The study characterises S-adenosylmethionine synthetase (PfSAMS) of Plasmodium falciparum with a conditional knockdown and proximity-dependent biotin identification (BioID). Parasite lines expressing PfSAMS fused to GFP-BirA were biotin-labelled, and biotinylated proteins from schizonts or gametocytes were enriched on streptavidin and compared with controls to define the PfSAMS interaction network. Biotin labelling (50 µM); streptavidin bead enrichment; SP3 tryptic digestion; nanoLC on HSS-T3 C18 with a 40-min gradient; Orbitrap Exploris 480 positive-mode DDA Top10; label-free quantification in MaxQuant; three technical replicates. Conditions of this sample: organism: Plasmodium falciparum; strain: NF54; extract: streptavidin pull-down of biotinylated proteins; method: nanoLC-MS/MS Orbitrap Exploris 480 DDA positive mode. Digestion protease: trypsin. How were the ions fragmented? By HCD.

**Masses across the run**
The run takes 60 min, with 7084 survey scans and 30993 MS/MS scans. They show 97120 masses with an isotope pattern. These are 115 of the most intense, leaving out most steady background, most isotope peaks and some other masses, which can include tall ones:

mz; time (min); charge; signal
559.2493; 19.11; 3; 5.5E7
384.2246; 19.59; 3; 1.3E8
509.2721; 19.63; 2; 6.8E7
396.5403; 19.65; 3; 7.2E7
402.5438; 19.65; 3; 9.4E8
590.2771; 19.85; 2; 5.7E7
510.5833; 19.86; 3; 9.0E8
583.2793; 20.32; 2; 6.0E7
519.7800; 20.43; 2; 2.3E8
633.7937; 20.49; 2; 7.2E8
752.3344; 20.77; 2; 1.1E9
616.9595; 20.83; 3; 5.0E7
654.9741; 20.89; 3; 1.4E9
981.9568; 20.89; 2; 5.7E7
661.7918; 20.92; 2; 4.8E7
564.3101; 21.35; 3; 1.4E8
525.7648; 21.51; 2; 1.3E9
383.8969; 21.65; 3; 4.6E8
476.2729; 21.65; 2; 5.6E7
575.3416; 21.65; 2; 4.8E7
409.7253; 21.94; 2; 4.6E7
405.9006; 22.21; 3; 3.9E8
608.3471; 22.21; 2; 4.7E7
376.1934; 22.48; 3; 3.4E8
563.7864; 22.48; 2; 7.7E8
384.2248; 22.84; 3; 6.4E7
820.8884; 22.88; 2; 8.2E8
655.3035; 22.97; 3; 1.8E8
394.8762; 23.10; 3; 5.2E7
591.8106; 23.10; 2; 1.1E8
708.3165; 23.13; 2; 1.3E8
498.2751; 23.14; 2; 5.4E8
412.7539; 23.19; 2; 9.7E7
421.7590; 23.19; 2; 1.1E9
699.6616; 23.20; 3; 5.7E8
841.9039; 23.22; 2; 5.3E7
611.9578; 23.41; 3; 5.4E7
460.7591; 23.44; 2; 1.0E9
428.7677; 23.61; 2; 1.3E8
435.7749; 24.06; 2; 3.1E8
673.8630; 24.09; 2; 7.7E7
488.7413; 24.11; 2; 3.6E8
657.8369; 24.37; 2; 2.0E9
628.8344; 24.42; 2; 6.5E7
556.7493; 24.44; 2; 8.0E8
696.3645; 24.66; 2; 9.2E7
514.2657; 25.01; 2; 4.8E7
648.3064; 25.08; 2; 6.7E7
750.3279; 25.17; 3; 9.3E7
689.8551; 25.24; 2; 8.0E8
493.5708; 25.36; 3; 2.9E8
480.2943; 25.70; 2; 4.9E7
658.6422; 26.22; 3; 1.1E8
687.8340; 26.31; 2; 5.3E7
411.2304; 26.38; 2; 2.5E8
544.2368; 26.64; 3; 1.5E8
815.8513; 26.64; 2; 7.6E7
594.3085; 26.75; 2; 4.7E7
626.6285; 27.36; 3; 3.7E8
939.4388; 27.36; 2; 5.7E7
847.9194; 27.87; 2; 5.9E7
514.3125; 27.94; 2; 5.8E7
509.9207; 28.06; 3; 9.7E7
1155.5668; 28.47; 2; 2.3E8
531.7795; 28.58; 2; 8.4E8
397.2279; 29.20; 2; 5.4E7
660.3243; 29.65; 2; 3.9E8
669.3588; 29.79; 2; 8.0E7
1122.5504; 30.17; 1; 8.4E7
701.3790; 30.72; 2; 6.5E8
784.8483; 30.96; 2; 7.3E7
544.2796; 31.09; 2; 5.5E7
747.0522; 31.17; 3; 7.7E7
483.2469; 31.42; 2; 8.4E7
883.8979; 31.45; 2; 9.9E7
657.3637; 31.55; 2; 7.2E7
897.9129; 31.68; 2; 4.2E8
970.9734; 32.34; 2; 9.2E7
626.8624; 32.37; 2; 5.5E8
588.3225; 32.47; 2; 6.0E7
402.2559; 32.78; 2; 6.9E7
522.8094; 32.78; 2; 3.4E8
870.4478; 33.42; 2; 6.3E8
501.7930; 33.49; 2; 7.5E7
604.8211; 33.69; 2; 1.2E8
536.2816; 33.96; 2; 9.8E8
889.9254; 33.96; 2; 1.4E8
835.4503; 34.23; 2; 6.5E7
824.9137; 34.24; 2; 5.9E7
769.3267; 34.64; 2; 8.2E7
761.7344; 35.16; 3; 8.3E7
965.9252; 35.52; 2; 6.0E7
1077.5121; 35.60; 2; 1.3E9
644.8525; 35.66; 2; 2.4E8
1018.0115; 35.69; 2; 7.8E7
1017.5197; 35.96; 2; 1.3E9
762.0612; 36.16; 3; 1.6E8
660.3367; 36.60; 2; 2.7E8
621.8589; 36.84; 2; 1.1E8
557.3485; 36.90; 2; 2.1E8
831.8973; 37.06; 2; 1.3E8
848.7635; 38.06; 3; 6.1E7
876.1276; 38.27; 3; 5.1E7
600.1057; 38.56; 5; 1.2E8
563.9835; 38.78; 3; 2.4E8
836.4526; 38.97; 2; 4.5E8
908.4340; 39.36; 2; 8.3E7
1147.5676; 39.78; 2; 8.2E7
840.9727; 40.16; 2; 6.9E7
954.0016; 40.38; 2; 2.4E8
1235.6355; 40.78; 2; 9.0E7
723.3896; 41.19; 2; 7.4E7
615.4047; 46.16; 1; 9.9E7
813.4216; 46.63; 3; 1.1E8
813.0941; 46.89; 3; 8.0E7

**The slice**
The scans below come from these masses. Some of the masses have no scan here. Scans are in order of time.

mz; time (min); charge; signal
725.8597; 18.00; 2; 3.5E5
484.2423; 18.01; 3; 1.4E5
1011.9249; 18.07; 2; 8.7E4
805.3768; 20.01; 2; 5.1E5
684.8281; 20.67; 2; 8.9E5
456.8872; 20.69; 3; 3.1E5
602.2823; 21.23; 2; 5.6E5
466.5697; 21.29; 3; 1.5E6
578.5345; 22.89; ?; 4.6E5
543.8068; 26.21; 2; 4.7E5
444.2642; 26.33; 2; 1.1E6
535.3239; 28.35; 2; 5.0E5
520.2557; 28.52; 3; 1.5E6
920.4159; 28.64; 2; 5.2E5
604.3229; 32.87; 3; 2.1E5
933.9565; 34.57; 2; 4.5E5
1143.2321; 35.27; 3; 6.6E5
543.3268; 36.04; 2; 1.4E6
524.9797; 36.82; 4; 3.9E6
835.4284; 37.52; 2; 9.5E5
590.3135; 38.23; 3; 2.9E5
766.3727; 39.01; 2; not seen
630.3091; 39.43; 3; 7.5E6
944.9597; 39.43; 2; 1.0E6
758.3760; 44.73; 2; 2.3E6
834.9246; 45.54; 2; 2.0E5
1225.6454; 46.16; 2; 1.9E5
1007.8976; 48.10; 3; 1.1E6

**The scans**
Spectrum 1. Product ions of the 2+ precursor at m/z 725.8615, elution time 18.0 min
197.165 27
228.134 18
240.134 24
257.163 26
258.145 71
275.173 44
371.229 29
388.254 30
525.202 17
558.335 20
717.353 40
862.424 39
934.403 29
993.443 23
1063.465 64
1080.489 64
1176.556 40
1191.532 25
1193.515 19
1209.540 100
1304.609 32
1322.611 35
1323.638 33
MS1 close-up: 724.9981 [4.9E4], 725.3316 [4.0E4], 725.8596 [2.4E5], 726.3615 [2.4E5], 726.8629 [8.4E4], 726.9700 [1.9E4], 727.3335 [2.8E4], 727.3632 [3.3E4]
Fragment annotation:
- 275.17: y2 +QK
- 388.25: y3 +I
- 862.42: y7
- 993.44: y8 +M
- 1080.49: y9 +S
- 1209.54: y10 +E
- 1322.61: y11 +I
- 371.23: b3 +KIE
- 934.40: b8
- 1063.47: b9 +E
- 1176.56: b10 +I
- 1304.61: b11 +Q
- 257.16: y2-H2O
- 258.15: y2-NH3
- 1191.53: y10-H2O
- 717.35: precursor-NH3++
Call: KIESMSEEEIQK
Reliability: 0.99

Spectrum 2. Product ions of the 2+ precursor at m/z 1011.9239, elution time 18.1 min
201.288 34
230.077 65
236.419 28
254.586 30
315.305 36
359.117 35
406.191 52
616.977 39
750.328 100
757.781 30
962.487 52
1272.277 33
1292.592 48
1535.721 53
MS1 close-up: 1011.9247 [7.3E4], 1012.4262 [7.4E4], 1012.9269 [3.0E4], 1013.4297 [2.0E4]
Fragment annotation:
- 406.19: y4
- 750.33: y7 +TNE
- 962.49: y9 +LV
- 1292.59: y12 +DSQ
- 230.08: b2 +ND
- 359.12: b3 +E
Call: NDEENEDSQLVTNEGSDK
Reliability: 0.90

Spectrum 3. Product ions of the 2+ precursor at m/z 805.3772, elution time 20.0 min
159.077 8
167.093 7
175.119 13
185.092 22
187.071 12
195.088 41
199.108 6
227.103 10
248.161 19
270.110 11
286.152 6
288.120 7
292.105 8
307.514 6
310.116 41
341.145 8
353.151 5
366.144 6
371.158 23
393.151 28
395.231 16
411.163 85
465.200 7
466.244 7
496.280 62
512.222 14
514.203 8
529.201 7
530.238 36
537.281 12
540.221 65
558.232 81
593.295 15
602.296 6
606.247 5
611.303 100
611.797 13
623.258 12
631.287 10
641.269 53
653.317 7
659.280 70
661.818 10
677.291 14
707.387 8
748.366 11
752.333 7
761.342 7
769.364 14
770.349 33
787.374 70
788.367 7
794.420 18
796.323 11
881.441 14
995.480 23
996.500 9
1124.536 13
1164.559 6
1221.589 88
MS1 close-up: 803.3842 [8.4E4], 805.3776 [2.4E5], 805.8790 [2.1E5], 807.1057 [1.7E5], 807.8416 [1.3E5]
Fragment annotation:
- 175.12: y1 +R
- 466.24: y3 +QY
- 537.28: y4 +A
- 707.39: y6 +GL
- 794.42: y7 +S
- 881.44: y8 +S
- 995.48: y9 +N
- 1124.54: y10 +E
- 1221.59: y11 +P
- 611.30: y11++
- 661.82: y12++ +T
- 187.07: b2 +GE
- 288.12: b3 +T
- 602.30: y11-H2O++
- 653.32: y12-NH3++
- 270.11: b3-H2O
- 371.16: b4-H2O
- 159.08: a2
- 341.15: int PEN
Call: GETTPENSSGLAQYR
Reliability: 0.99

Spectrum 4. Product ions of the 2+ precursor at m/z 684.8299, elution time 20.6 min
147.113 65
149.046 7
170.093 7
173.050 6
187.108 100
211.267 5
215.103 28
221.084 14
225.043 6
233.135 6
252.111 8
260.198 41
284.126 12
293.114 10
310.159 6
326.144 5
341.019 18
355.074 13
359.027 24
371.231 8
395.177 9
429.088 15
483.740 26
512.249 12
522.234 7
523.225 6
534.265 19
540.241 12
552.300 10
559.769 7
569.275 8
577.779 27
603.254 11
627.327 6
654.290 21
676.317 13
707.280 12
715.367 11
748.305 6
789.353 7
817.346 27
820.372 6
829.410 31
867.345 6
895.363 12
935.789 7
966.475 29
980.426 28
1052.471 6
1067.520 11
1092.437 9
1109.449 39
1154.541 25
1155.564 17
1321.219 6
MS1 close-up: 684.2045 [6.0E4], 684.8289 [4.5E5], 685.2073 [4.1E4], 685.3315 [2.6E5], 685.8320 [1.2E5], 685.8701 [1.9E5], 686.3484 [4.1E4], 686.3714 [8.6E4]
Fragment annotation:
- 147.11: y1 +K
- 260.20: y2 +I
- 552.30: y4 +YE
- 715.37: y5 +Y
- 829.41: y6 +N
- 966.48: y7 +H
- 483.74: y7++
- 1067.52: y8 +T
- 534.27: y8++
- 1154.54: y9 +S
- 577.78: y9++
- 215.10: b2 +DV
- 540.24: b5 +STH
- 654.29: b6 +N
- 817.35: b7 +Y
- 980.43: b8 +Y
- 1109.45: b9 +E
- 371.23: y3-H2O
- 569.28: y9-NH3++
- 284.13: b3-H2O
- 522.23: b5-H2O
- 1092.44: b9-NH3
- 603.25: b10-NH3++
- 187.11: a2
- 512.25: a5
- 789.35: a7
- 676.32: precursor-NH3++
- 252.11: int HN
- 293.11: int YE
- 326.14: int STH
Call: DVSTHNYYEIK
Reliability: 0.99

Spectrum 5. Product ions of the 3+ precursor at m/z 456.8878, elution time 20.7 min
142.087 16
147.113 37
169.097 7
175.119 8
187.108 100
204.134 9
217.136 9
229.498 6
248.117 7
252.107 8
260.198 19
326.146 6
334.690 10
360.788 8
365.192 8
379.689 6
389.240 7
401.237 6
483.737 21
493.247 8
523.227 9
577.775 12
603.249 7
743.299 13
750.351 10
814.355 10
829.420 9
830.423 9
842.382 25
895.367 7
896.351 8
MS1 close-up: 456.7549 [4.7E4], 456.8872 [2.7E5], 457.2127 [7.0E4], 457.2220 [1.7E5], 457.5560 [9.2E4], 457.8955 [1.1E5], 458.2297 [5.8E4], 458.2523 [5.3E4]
The same neutral mass as scan 4, in a different charge state and at about the same time. Shared peaks include scan 4's y1, y2, y6, y7++ and y9++.
Fragment annotation:
- 147.11: y1 +K
- 260.20: y2 +I
- 389.24: y3 +E
- 829.42: y6 +NYY
- 483.74: y7++ +H
- 577.78: y9++ +ST
- 603.25: b10-NH3++
- 187.11: a2
- 252.11: int HN
- 326.15: int STH
- 830.42: y6 M+1
Call: DVSTHNYYEIK
Reliability: 0.99

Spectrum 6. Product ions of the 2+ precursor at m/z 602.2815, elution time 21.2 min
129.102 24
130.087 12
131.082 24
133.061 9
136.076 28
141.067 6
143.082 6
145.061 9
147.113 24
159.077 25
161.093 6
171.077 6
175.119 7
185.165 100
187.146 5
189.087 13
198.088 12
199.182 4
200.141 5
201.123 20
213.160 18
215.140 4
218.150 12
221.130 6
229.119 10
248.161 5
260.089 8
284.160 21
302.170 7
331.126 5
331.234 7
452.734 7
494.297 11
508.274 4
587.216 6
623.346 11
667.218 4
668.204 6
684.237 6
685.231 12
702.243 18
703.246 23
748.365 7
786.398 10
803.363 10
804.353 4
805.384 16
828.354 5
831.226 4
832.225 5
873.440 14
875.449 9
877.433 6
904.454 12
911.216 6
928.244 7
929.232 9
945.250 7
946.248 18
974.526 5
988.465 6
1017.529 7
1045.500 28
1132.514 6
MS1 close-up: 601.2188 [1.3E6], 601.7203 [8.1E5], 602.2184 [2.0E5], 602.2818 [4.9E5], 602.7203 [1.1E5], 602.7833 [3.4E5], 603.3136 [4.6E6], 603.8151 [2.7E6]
Fragment annotation:
- 147.11: y1 +K
- 218.15: y2 +A
- 331.23: y3 +L
- 494.30: y4 +Y
- 623.35: y5 +E
- 786.40: y6 +Y
- 873.44: y7 +S
- 988.47: y8 +D
- 1045.50: y9 +G
- 1132.51: y10 +S
- 159.08: b2 +AS
- 331.13: b4 +GD
- 129.10: y1-H2O
- 130.09: y1-NH3
- 200.14: y2-H2O
- 201.12: y2-NH3
- 141.07: b2-H2O
- 198.09: b3-H2O
- 131.08: a2
- 260.09: int SGD
- 136.08: imm(Y)
Call: ASGDSYEYLAK
Reliability: 0.99

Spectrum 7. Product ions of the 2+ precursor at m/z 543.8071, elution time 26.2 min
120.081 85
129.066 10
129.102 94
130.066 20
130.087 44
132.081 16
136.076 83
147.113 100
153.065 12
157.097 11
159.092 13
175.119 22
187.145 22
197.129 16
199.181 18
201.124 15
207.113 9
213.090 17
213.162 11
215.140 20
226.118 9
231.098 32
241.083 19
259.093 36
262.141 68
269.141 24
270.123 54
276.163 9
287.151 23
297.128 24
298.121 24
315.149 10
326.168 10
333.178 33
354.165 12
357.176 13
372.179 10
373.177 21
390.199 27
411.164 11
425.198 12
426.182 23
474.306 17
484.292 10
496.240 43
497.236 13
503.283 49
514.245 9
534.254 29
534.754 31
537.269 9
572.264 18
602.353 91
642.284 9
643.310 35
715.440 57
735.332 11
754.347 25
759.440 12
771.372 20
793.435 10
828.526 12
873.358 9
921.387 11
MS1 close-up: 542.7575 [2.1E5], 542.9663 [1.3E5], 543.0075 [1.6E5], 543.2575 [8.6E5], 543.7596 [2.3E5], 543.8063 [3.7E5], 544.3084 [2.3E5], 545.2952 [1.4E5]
Fragment annotation:
- 147.11: y1 +K
- 390.20: y3 +NE
- 503.28: y4 +I
- 602.35: y5 +V
- 715.44: y6 +I
- 828.53: y7 +I
- 259.09: b2 +EE
- 372.18: b3 +I
- 129.10: y1-H2O
- 130.09: y1-NH3
- 373.18: y3-NH3
- 241.08: b2-H2O
- 354.17: b3-H2O
- 231.10: a2
- 357.18: int INE
Call: EEIIVINEK
Reliability: 0.99

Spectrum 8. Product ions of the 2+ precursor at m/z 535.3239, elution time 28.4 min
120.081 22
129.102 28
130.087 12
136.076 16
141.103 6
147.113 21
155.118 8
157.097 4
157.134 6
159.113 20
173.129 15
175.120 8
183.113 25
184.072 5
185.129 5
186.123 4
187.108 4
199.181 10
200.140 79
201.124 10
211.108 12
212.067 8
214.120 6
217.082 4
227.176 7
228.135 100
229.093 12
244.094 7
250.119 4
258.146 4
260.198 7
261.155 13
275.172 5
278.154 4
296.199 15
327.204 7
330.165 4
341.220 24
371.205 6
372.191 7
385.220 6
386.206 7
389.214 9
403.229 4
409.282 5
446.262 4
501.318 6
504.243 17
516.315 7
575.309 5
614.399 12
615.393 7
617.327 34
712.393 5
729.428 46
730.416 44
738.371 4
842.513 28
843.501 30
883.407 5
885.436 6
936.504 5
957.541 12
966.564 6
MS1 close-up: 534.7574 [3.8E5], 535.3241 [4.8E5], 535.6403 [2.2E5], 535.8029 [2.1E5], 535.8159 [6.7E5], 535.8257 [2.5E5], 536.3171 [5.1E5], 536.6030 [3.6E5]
Fragment annotation:
- 147.11: y1 +K
- 275.17: y2 +Q
- 403.23: y3 +Q
- 516.32: y4 +I
- 729.43: y6 +NV
- 842.51: y7 +I
- 228.14: b2 +NL
- 341.22: b3 +I
- 129.10: y1-H2O
- 130.09: y1-NH3
- 258.15: y2-NH3
- 385.22: y3-H2O
- 386.21: y3-NH3
- 211.11: b2-NH3
- 200.14: a2
- 186.12: int NV-CO
- 199.18: int LI-CO
- 214.12: int NV
- 227.18: int LI
- 327.20: int INV
Call: NLINVIQQK
Reliability: 0.99

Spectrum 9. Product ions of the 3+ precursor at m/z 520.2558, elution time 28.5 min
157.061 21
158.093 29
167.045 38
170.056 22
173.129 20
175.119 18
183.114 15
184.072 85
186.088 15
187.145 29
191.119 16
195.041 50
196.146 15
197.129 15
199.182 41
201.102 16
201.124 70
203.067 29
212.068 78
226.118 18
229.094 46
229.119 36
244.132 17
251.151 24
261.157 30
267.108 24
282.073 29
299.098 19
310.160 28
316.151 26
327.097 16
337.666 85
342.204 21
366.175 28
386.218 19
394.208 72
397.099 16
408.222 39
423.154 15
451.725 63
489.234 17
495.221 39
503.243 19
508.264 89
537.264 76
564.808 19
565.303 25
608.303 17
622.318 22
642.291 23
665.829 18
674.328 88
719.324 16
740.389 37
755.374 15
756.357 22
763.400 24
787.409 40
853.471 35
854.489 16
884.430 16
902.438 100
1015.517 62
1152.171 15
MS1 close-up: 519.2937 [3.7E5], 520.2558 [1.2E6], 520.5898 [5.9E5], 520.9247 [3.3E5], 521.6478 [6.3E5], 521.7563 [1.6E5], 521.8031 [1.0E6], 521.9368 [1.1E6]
Fragment annotation:
- 261.16: y2 +NK
- 408.22: y3 +F
- 537.26: y4 +E
- 674.33: y5 +H
- 337.67: y5++
- 787.41: y6 +I
- 394.21: y6++
- 902.44: y7 +D
- 451.73: y7++
- 1015.52: y8 +L
- 508.26: y8++
- 564.81: y9++ +L
- 622.32: y10++ +D
- 665.83: y11++ +S
- 229.09: b2 +NN
- 244.13: y2-NH3
- 884.43: y7-H2O
- 212.07: b2-NH3
- 299.10: b3-NH3
- 503.24: b9-NH3++
- 201.10: a2
- 201.12: int DL-CO
- 203.07: int SD
- 229.12: int DL
- 251.15: int IH
- 267.11: int HE
- 316.15: int SDL
- 342.20: int DLL
- 366.18: int DIH
- 495.22: int DIHE
Call: NNSDLLDIHEFNK
Reliability: 0.99

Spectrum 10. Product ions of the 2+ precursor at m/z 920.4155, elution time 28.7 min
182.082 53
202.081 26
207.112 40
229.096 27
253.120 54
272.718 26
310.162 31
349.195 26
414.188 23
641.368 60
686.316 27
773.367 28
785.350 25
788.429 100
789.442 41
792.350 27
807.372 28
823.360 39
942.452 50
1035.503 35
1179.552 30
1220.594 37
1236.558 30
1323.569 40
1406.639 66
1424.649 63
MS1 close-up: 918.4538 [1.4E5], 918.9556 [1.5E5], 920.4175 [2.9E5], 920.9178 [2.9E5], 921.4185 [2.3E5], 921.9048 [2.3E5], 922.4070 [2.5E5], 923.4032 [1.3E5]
Fragment annotation:
- 182.08: y1 +Y
- 253.12: y2 +A
- 641.37: b6
- 788.43: b7 +F
- 1035.50: b9 +SC[Carbamidomethyl]
- 1179.55: b11 +GS
- 1236.56: b12 +G
- 1424.65: b14 +ST
- 1406.64: b14-H2O
- 785.35: b15-H2O++
- 202.08: int GSG
Call: KVEGNLFSC[Carbamidomethyl]GSGSTYAY
Reliability: 0.99

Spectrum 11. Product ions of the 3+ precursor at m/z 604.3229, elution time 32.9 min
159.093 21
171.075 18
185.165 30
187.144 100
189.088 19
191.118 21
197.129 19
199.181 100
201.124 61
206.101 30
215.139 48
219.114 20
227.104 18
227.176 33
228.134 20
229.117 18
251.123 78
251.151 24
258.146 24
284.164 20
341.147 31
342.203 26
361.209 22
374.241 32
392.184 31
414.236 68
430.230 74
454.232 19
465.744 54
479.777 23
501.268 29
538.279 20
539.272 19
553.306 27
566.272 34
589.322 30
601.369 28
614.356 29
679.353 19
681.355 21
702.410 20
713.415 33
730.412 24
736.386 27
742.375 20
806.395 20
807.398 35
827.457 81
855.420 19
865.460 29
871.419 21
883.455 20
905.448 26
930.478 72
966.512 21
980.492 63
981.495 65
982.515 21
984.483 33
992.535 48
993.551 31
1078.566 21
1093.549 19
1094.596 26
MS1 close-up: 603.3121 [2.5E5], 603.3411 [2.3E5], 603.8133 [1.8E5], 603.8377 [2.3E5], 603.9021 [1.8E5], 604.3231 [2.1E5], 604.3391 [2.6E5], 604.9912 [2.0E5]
Fragment annotation:
- 374.24: y3 +VQK
- 601.37: y5 +NI
- 730.41: y6 +E
- 827.46: y7 +P
- 414.24: y7++
- 566.27: b4
- 679.35: b5 +L
- 736.39: b6 +G
- 883.46: b7 +F
- 984.48: b8 +T
- 258.15: y2-NH3
- 538.28: a4
- 159.09: imm(W)
Call: IWEHLGFTPENIVQK
Reliability: 0.99

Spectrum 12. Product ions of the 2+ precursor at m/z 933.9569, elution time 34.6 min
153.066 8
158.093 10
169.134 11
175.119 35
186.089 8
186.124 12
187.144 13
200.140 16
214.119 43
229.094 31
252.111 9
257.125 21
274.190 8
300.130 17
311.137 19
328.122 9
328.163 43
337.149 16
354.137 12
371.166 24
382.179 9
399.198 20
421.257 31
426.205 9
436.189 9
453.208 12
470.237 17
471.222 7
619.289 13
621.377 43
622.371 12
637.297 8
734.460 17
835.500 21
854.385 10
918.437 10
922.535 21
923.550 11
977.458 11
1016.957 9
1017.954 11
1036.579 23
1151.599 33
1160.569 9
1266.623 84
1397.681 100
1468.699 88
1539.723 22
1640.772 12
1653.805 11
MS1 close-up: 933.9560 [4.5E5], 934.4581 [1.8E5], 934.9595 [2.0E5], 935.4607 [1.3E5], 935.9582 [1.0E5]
Fragment annotation:
- 175.12: y1 +R
- 274.19: y2 +V
- 421.26: y3 +F
- 621.38: y5 +SL
- 734.46: y6 +I
- 835.50: y7 +T
- 922.54: y8 +S
- 1036.58: y9 +N
- 1151.60: y10 +D
- 1266.62: y11 +D
- 1397.68: y12 +M
- 1468.70: y13 +A
- 1539.72: y14 +A
- 1653.81: y15 +N
- 214.12: b2 +VN
- 328.16: b3 +N
- 399.20: b4 +A
- 470.24: b5 +A
- 158.09: y1-NH3
- 311.14: b3-NH3
- 382.18: b4-NH3
- 453.21: b5-NH3
- 186.12: a2
- 186.09: int NA
- 229.09: int NN
- 257.13: int NAA
- 300.13: int NNA
- 371.17: int NNAA
Call: VNNAAMDDNSTISLFVR
Reliability: 0.99

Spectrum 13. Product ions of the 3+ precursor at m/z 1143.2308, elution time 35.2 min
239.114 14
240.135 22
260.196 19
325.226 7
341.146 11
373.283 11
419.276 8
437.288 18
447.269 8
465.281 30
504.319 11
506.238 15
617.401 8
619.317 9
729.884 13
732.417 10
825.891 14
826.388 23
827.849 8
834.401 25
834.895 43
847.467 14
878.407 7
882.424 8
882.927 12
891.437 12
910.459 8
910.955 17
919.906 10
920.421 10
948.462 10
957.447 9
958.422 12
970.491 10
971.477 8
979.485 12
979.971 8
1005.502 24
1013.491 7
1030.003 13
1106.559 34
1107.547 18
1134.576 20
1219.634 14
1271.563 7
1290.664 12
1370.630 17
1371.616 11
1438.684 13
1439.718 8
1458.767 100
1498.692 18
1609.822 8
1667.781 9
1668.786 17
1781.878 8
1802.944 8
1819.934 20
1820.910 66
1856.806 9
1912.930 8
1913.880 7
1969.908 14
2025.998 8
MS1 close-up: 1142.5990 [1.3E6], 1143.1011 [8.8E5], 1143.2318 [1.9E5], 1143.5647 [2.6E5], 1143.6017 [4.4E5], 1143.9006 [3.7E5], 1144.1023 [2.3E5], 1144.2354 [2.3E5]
Fragment annotation:
- 506.24: y4
- 619.32: y5 +L
- 732.42: y6 +I
- 1005.50: y9 +GTD
- 1106.56: y10 +T
- 1219.63: y11 +I
- 1290.66: y12 +A
- 1458.77: y14 +PA
- 729.88: y14++
- 958.42: b9
- 1271.56: b12 +PSE
- 1370.63: b13 +V
- 1498.69: b14 +Q
- 878.41: b16++ +QE
- 1856.81: b17 +T
- 1969.91: b18 +I
- 1134.58: y21-H2O++
- 919.91: b17-H2O++
- 920.42: b17-NH3++
- 240.14: int PAA
Call: AISESGFEHPSEVQQETIPAAITGTDILC[Carbamidomethyl]QAK
Reliability: 0.90
Likely co-fragmented peptide: IITHPNFNGNTLDNDIMLIK [z=2] - y2 260.20, y3 373.28, b4 465.28, y4 504.32, y5 617.40

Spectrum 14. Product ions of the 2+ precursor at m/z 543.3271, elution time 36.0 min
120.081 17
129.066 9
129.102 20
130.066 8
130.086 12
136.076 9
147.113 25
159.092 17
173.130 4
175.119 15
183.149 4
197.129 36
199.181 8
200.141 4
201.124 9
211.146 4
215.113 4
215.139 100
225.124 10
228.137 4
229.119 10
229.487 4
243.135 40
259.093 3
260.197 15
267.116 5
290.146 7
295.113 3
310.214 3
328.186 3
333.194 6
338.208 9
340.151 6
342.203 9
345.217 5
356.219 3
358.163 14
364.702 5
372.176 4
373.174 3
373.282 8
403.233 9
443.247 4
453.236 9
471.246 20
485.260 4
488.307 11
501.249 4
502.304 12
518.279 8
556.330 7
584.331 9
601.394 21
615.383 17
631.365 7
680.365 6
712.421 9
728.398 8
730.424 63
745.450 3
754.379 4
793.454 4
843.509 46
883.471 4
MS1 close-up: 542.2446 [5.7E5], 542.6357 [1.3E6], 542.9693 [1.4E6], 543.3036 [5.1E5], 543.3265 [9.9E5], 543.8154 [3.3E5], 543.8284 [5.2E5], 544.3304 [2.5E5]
Fragment annotation:
- 147.11: y1 +K
- 260.20: y2 +I
- 373.28: y3 +L
- 488.31: y4 +D
- 601.39: y5 +I
- 243.14: b2 +EI
- 356.22: b3 +I
- 485.26: b4 +E
- 129.10: y1-H2O
- 130.09: y1-NH3
- 712.42: y6-H2O
- 225.12: b2-H2O
- 338.21: b3-H2O
- 215.14: a2
- 201.12: int ID-CO
- 229.12: int ID
- 340.15: int EID-H2O
- 342.20: int IDL
- 358.16: int EID
- 471.25: int IEID
Call: EIIEIDLIK
Reliability: 0.99

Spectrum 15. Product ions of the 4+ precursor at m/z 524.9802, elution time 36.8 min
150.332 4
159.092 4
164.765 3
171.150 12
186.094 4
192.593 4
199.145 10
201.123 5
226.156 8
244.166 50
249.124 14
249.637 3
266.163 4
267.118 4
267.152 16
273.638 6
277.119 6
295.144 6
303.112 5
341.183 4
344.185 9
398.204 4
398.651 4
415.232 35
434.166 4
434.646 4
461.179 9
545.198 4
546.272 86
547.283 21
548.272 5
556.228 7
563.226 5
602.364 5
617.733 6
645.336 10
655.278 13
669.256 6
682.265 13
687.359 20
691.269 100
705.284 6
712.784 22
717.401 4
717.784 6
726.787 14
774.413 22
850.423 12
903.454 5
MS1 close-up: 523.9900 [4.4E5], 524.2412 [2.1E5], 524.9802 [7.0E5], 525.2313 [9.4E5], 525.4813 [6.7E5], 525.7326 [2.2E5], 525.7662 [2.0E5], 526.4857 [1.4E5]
Fragment annotation: none made
Call: unknown

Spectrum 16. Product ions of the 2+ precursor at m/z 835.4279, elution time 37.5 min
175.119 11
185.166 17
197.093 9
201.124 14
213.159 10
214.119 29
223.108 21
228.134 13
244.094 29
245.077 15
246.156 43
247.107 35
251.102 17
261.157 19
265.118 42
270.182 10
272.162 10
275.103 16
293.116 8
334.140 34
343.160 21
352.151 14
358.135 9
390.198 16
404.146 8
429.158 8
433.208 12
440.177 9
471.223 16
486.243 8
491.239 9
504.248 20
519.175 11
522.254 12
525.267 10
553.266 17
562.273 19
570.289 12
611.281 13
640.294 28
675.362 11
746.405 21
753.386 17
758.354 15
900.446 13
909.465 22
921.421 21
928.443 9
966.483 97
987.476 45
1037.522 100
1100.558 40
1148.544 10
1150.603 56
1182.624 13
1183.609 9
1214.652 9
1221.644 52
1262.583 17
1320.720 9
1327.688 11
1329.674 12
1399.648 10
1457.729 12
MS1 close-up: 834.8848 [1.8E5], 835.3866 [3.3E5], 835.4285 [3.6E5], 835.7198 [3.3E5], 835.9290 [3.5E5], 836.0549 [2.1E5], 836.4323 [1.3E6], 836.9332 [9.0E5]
Fragment annotation:
- 261.16: y2 +NK
- 390.20: y3 +E
- 553.27: y4 +Y
- 640.29: y5 +S
- 753.39: y6 +L
- 900.45: y7 +F
- 987.48: y8 +S
- 1100.56: y9 +I
- 1327.69: y11 +NL
- 214.12: b2 +VN
- 343.16: b3 +E
- 570.29: b5 +NL
- 197.09: b2-NH3
- 440.18: b4-NH3
- 358.14: int NEN
- 471.22: int NENL
Call: VNENLISFLSYENK
Reliability: 0.99
Likely co-fragmented peptide: EYEDIINDLHNNLYFSYDAR [z=3] - y1 175.12, y2 246.16, y5 611.28, y9 1148.54, y10 1262.58, y11 1399.65

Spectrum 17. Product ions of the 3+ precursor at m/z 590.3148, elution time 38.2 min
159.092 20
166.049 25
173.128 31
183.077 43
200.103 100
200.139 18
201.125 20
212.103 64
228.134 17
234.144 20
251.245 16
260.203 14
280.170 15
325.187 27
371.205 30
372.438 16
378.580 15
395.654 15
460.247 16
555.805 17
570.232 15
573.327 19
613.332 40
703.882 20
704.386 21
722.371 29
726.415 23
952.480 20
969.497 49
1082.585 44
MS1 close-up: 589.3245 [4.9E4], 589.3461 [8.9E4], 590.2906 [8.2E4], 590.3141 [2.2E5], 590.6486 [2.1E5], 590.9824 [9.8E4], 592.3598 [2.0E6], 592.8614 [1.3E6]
Fragment annotation:
- 234.14: y2 +SK
- 371.21: y3 +H
- 613.33: y5 +IE
- 726.42: y6 +I
- 969.50: y8 +NE
- 1082.59: y9 +L
- 703.88: y12++ +PNI
- 200.10: b2 +AQ
- 952.48: y8-NH3
- 183.08: b2-NH3
- 200.14: int NI-CO
- 212.10: int PN
- 228.13: int NI
- 325.19: int PNI
- 704.39: y12++ M+1
Call: AQYPNILNEIIEHSK
Reliability: 0.99

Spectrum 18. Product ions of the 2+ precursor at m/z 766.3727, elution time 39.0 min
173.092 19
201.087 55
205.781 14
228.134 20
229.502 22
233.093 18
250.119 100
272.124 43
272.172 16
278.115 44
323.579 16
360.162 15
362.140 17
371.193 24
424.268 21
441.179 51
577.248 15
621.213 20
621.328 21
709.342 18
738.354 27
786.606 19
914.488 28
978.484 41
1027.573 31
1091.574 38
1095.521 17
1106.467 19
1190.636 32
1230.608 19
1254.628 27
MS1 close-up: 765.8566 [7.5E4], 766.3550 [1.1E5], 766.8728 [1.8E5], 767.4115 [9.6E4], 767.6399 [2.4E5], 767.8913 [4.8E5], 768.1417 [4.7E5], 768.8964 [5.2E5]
Fragment annotation:
- 621.33: y5
- 978.48: y8 +DEI
- 1091.57: y9 +L
- 1254.63: y10 +Y
- 709.34: y11++ +Y
- 278.12: b2 +NY
- 441.18: b3 +Y
- 914.49: y8-CH4SO
- 1027.57: y9-CH4SO
- 1190.64: y10-CH4SO
- 250.12: a2
- 362.14: int M[Oxidation]DV
Call: NYYLDEIM[Oxidation]DVLK
Reliability: 0.90

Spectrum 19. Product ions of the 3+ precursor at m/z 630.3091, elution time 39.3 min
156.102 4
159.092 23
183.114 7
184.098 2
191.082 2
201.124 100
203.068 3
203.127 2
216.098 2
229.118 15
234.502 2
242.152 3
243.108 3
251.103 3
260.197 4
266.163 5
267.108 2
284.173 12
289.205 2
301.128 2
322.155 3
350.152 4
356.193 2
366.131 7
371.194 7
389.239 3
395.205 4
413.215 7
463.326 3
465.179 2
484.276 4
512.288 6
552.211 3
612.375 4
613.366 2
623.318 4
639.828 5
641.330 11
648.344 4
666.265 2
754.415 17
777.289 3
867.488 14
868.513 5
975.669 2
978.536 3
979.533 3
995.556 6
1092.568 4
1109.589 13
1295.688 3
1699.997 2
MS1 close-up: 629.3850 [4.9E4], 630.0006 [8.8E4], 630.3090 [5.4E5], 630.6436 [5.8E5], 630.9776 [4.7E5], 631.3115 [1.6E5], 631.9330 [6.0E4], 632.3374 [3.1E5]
Fragment annotation:
- 284.17: y2 +HK
- 413.22: y3 +E
- 512.29: y4 +V
- 641.33: y5 +E
- 754.42: y6 +L
- 867.49: y7 +L
- 995.56: y8 +Q
- 1109.59: y9 +N
- 1295.69: y10 +W
- 648.34: y10++
- 229.12: b2 +DL
- 266.16: y2-H2O
- 395.21: y3-H2O
- 623.32: y5-H2O
- 978.54: y8-NH3
- 1092.57: y9-NH3
- 639.83: y10-NH3++
- 201.12: a2
- 203.07: int SD
- 242.15: int QL
- 243.11: int NQ
- 267.11: int EH
- 322.16: int YW-CO
- 350.15: int YW
- 356.19: int NQL
- 366.13: int SDY
- 465.18: int DYW
- 484.28: int QLLE
- 552.21: int SDYW
- 159.09: imm(W)
- 979.53: y8-NH3 M+1
Call: DLSDYWNQLLEVEHK
Reliability: 0.99

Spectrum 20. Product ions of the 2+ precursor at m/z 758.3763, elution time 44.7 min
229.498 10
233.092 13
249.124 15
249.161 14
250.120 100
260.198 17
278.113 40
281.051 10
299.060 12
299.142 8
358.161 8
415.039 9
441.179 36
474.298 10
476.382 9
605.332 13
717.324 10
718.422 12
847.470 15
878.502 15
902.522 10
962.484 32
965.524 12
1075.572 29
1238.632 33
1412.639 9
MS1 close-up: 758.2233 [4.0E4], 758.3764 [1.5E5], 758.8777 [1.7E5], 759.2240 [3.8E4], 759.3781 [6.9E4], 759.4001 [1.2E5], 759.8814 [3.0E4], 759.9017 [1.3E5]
Relative to scan 18, the neutral mass is about 15.99 Da lighter. Shared peaks include scan 18's b2 and b3. Shifted by that mass: scan 18's y5 to 605.33, y8 to 962.48, y9 to 1075.57, y10 to 1238.63.
Fragment annotation:
- 260.20: y2 +LK
- 474.30: y4 +DV
- 605.33: y5 +M
- 718.42: y6 +I
- 847.47: y7 +E
- 962.48: y8 +D
- 1075.57: y9 +L
- 1238.63: y10 +Y
- 278.11: b2 +NY
- 441.18: b3 +Y
- 250.12: a2
- 358.16: int LDE
Call: NYYLDEIMDVLK
Reliability: 0.99

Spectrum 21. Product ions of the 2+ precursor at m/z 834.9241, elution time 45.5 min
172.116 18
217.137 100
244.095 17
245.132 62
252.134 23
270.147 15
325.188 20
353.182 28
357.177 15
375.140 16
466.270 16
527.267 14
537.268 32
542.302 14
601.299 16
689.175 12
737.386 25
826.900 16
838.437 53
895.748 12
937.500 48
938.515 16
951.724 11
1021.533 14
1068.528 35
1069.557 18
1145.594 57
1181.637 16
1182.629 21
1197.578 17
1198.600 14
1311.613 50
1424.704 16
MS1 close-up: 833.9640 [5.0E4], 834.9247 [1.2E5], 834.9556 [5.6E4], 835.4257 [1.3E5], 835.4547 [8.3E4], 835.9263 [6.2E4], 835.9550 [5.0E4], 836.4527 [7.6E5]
Fragment annotation:
- 537.27: y4
- 737.39: y6 +SL
- 838.44: y7 +T
- 937.50: y8 +V
- 1068.53: y9 +M
- 1197.58: y10 +E
- 1311.61: y11 +N
- 1424.70: y12 +L
- 245.13: b2 +ML
- 601.30: b5 +LNE
- 217.14: a2
- 244.10: int NE
- 357.18: int LNE
Call: MLLNEMVTSLFQDK
Reliability: 0.99

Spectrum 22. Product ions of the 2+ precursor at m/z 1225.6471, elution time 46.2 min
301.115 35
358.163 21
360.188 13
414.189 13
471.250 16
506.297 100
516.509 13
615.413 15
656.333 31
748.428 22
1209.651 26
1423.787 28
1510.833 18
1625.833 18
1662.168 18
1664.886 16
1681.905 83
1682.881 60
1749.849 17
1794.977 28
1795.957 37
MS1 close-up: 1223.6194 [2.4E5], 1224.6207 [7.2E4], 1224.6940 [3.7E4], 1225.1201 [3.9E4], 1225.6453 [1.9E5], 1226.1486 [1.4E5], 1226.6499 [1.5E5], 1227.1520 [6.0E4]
Fragment annotation:
- 506.30: y4
- 748.43: y6 +LE
- 1209.65: y10
- 1423.79: y12 +TL
- 1510.83: y13 +S
- 1681.91: y15 +GN
- 1794.98: y16 +I
- 301.12: b3 +GQD
- 656.33: b6 +IEL
- 1664.89: y15-NH3
- 358.16: int DIE
- 471.25: int DIEL
Call: GQDIELIGNSTLFSNILEPYVK
Reliability: 0.90

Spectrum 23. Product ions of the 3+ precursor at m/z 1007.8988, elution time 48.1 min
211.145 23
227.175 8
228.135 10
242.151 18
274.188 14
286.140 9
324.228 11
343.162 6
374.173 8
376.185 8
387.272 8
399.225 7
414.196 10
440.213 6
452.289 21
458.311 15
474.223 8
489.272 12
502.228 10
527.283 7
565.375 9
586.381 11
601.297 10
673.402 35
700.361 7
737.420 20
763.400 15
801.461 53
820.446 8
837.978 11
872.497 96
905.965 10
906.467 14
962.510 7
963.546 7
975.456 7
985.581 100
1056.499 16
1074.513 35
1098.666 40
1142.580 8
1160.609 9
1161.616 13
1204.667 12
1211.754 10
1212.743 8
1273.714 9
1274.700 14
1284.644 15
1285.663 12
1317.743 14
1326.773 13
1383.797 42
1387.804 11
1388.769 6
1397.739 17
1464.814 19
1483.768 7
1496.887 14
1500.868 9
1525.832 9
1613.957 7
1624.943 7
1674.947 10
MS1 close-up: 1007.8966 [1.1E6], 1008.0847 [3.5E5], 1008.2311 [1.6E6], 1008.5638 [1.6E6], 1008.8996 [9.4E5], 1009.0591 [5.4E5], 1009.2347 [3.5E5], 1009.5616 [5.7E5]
Fragment annotation:
- 274.19: y2 +VR
- 387.27: y3 +I
- 458.31: y4 +A
- 673.40: y6 +SQ
- 801.46: y7 +Q
- 872.50: y8 +A
- 985.58: y9 +L
- 1098.67: y10 +I
- 1211.75: y11 +L
- 1326.77: y12 +D
- 1383.80: y13 +G
- 1496.89: y14 +I
- 1624.94: y15 +Q
- 474.22: b4
- 286.14: b5++ +P
- 975.46: b8 +FEQ
- 1074.51: b9 +V
- 1284.64: b11 +PI
- 1397.74: b12 +L
- 763.40: b13++ +Q
- 905.97: b16++ +IGD
- 962.51: b17++ +L
- 1056.50: b9-H2O
- 211.15: int PI
- 227.18: int IL
- 228.14: int QV
- 242.15: int LQ
- 324.23: int PIL
- 374.17: int PFE
- 399.23: int IGDL
- 452.29: int PILQ
- 502.23: int PFEQ
- 565.38: int PILQI
- 601.30: int PFEQV
- 906.47: b16++ M+1
Call: EKDTPFEQVPILQIGDLILAQSQAIVR
Reliability: 0.99

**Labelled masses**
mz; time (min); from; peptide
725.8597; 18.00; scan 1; KIESMSEEEIQK
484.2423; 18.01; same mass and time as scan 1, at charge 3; KIESMSEEEIQK
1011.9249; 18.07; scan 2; NDEENEDSQLVTNEGSDK
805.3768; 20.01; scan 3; GETTPENSSGLAQYR
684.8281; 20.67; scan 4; DVSTHNYYEIK
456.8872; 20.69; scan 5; DVSTHNYYEIK
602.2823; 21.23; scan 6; ASGDSYEYLAK
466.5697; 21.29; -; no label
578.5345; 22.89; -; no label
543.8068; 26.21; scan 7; EEIIVINEK
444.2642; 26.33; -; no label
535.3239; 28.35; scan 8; NLINVIQQK
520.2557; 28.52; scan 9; NNSDLLDIHEFNK
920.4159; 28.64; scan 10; KVEGNLFSC[Carbamidomethyl]GSGSTYAY
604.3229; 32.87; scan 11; IWEHLGFTPENIVQK
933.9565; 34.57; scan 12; VNNAAMDDNSTISLFVR
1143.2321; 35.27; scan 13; AISESGFEHPSEVQQETIPAAITGTDILC[Carbamidomethyl]QAK
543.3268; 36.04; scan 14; EIIEIDLIK
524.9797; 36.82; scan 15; no label
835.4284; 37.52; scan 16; VNENLISFLSYENK
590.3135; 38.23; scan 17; AQYPNILNEIIEHSK
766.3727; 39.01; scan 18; NYYLDEIM[Oxidation]DVLK
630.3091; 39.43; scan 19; DLSDYWNQLLEVEHK
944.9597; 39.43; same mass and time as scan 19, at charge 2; DLSDYWNQLLEVEHK
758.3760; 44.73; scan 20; NYYLDEIMDVLK
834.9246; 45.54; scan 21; MLLNEMVTSLFQDK
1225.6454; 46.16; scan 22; GQDIELIGNSTLFSNILEPYVK
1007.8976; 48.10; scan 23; EKDTPFEQVPILQIGDLILAQSQAIVR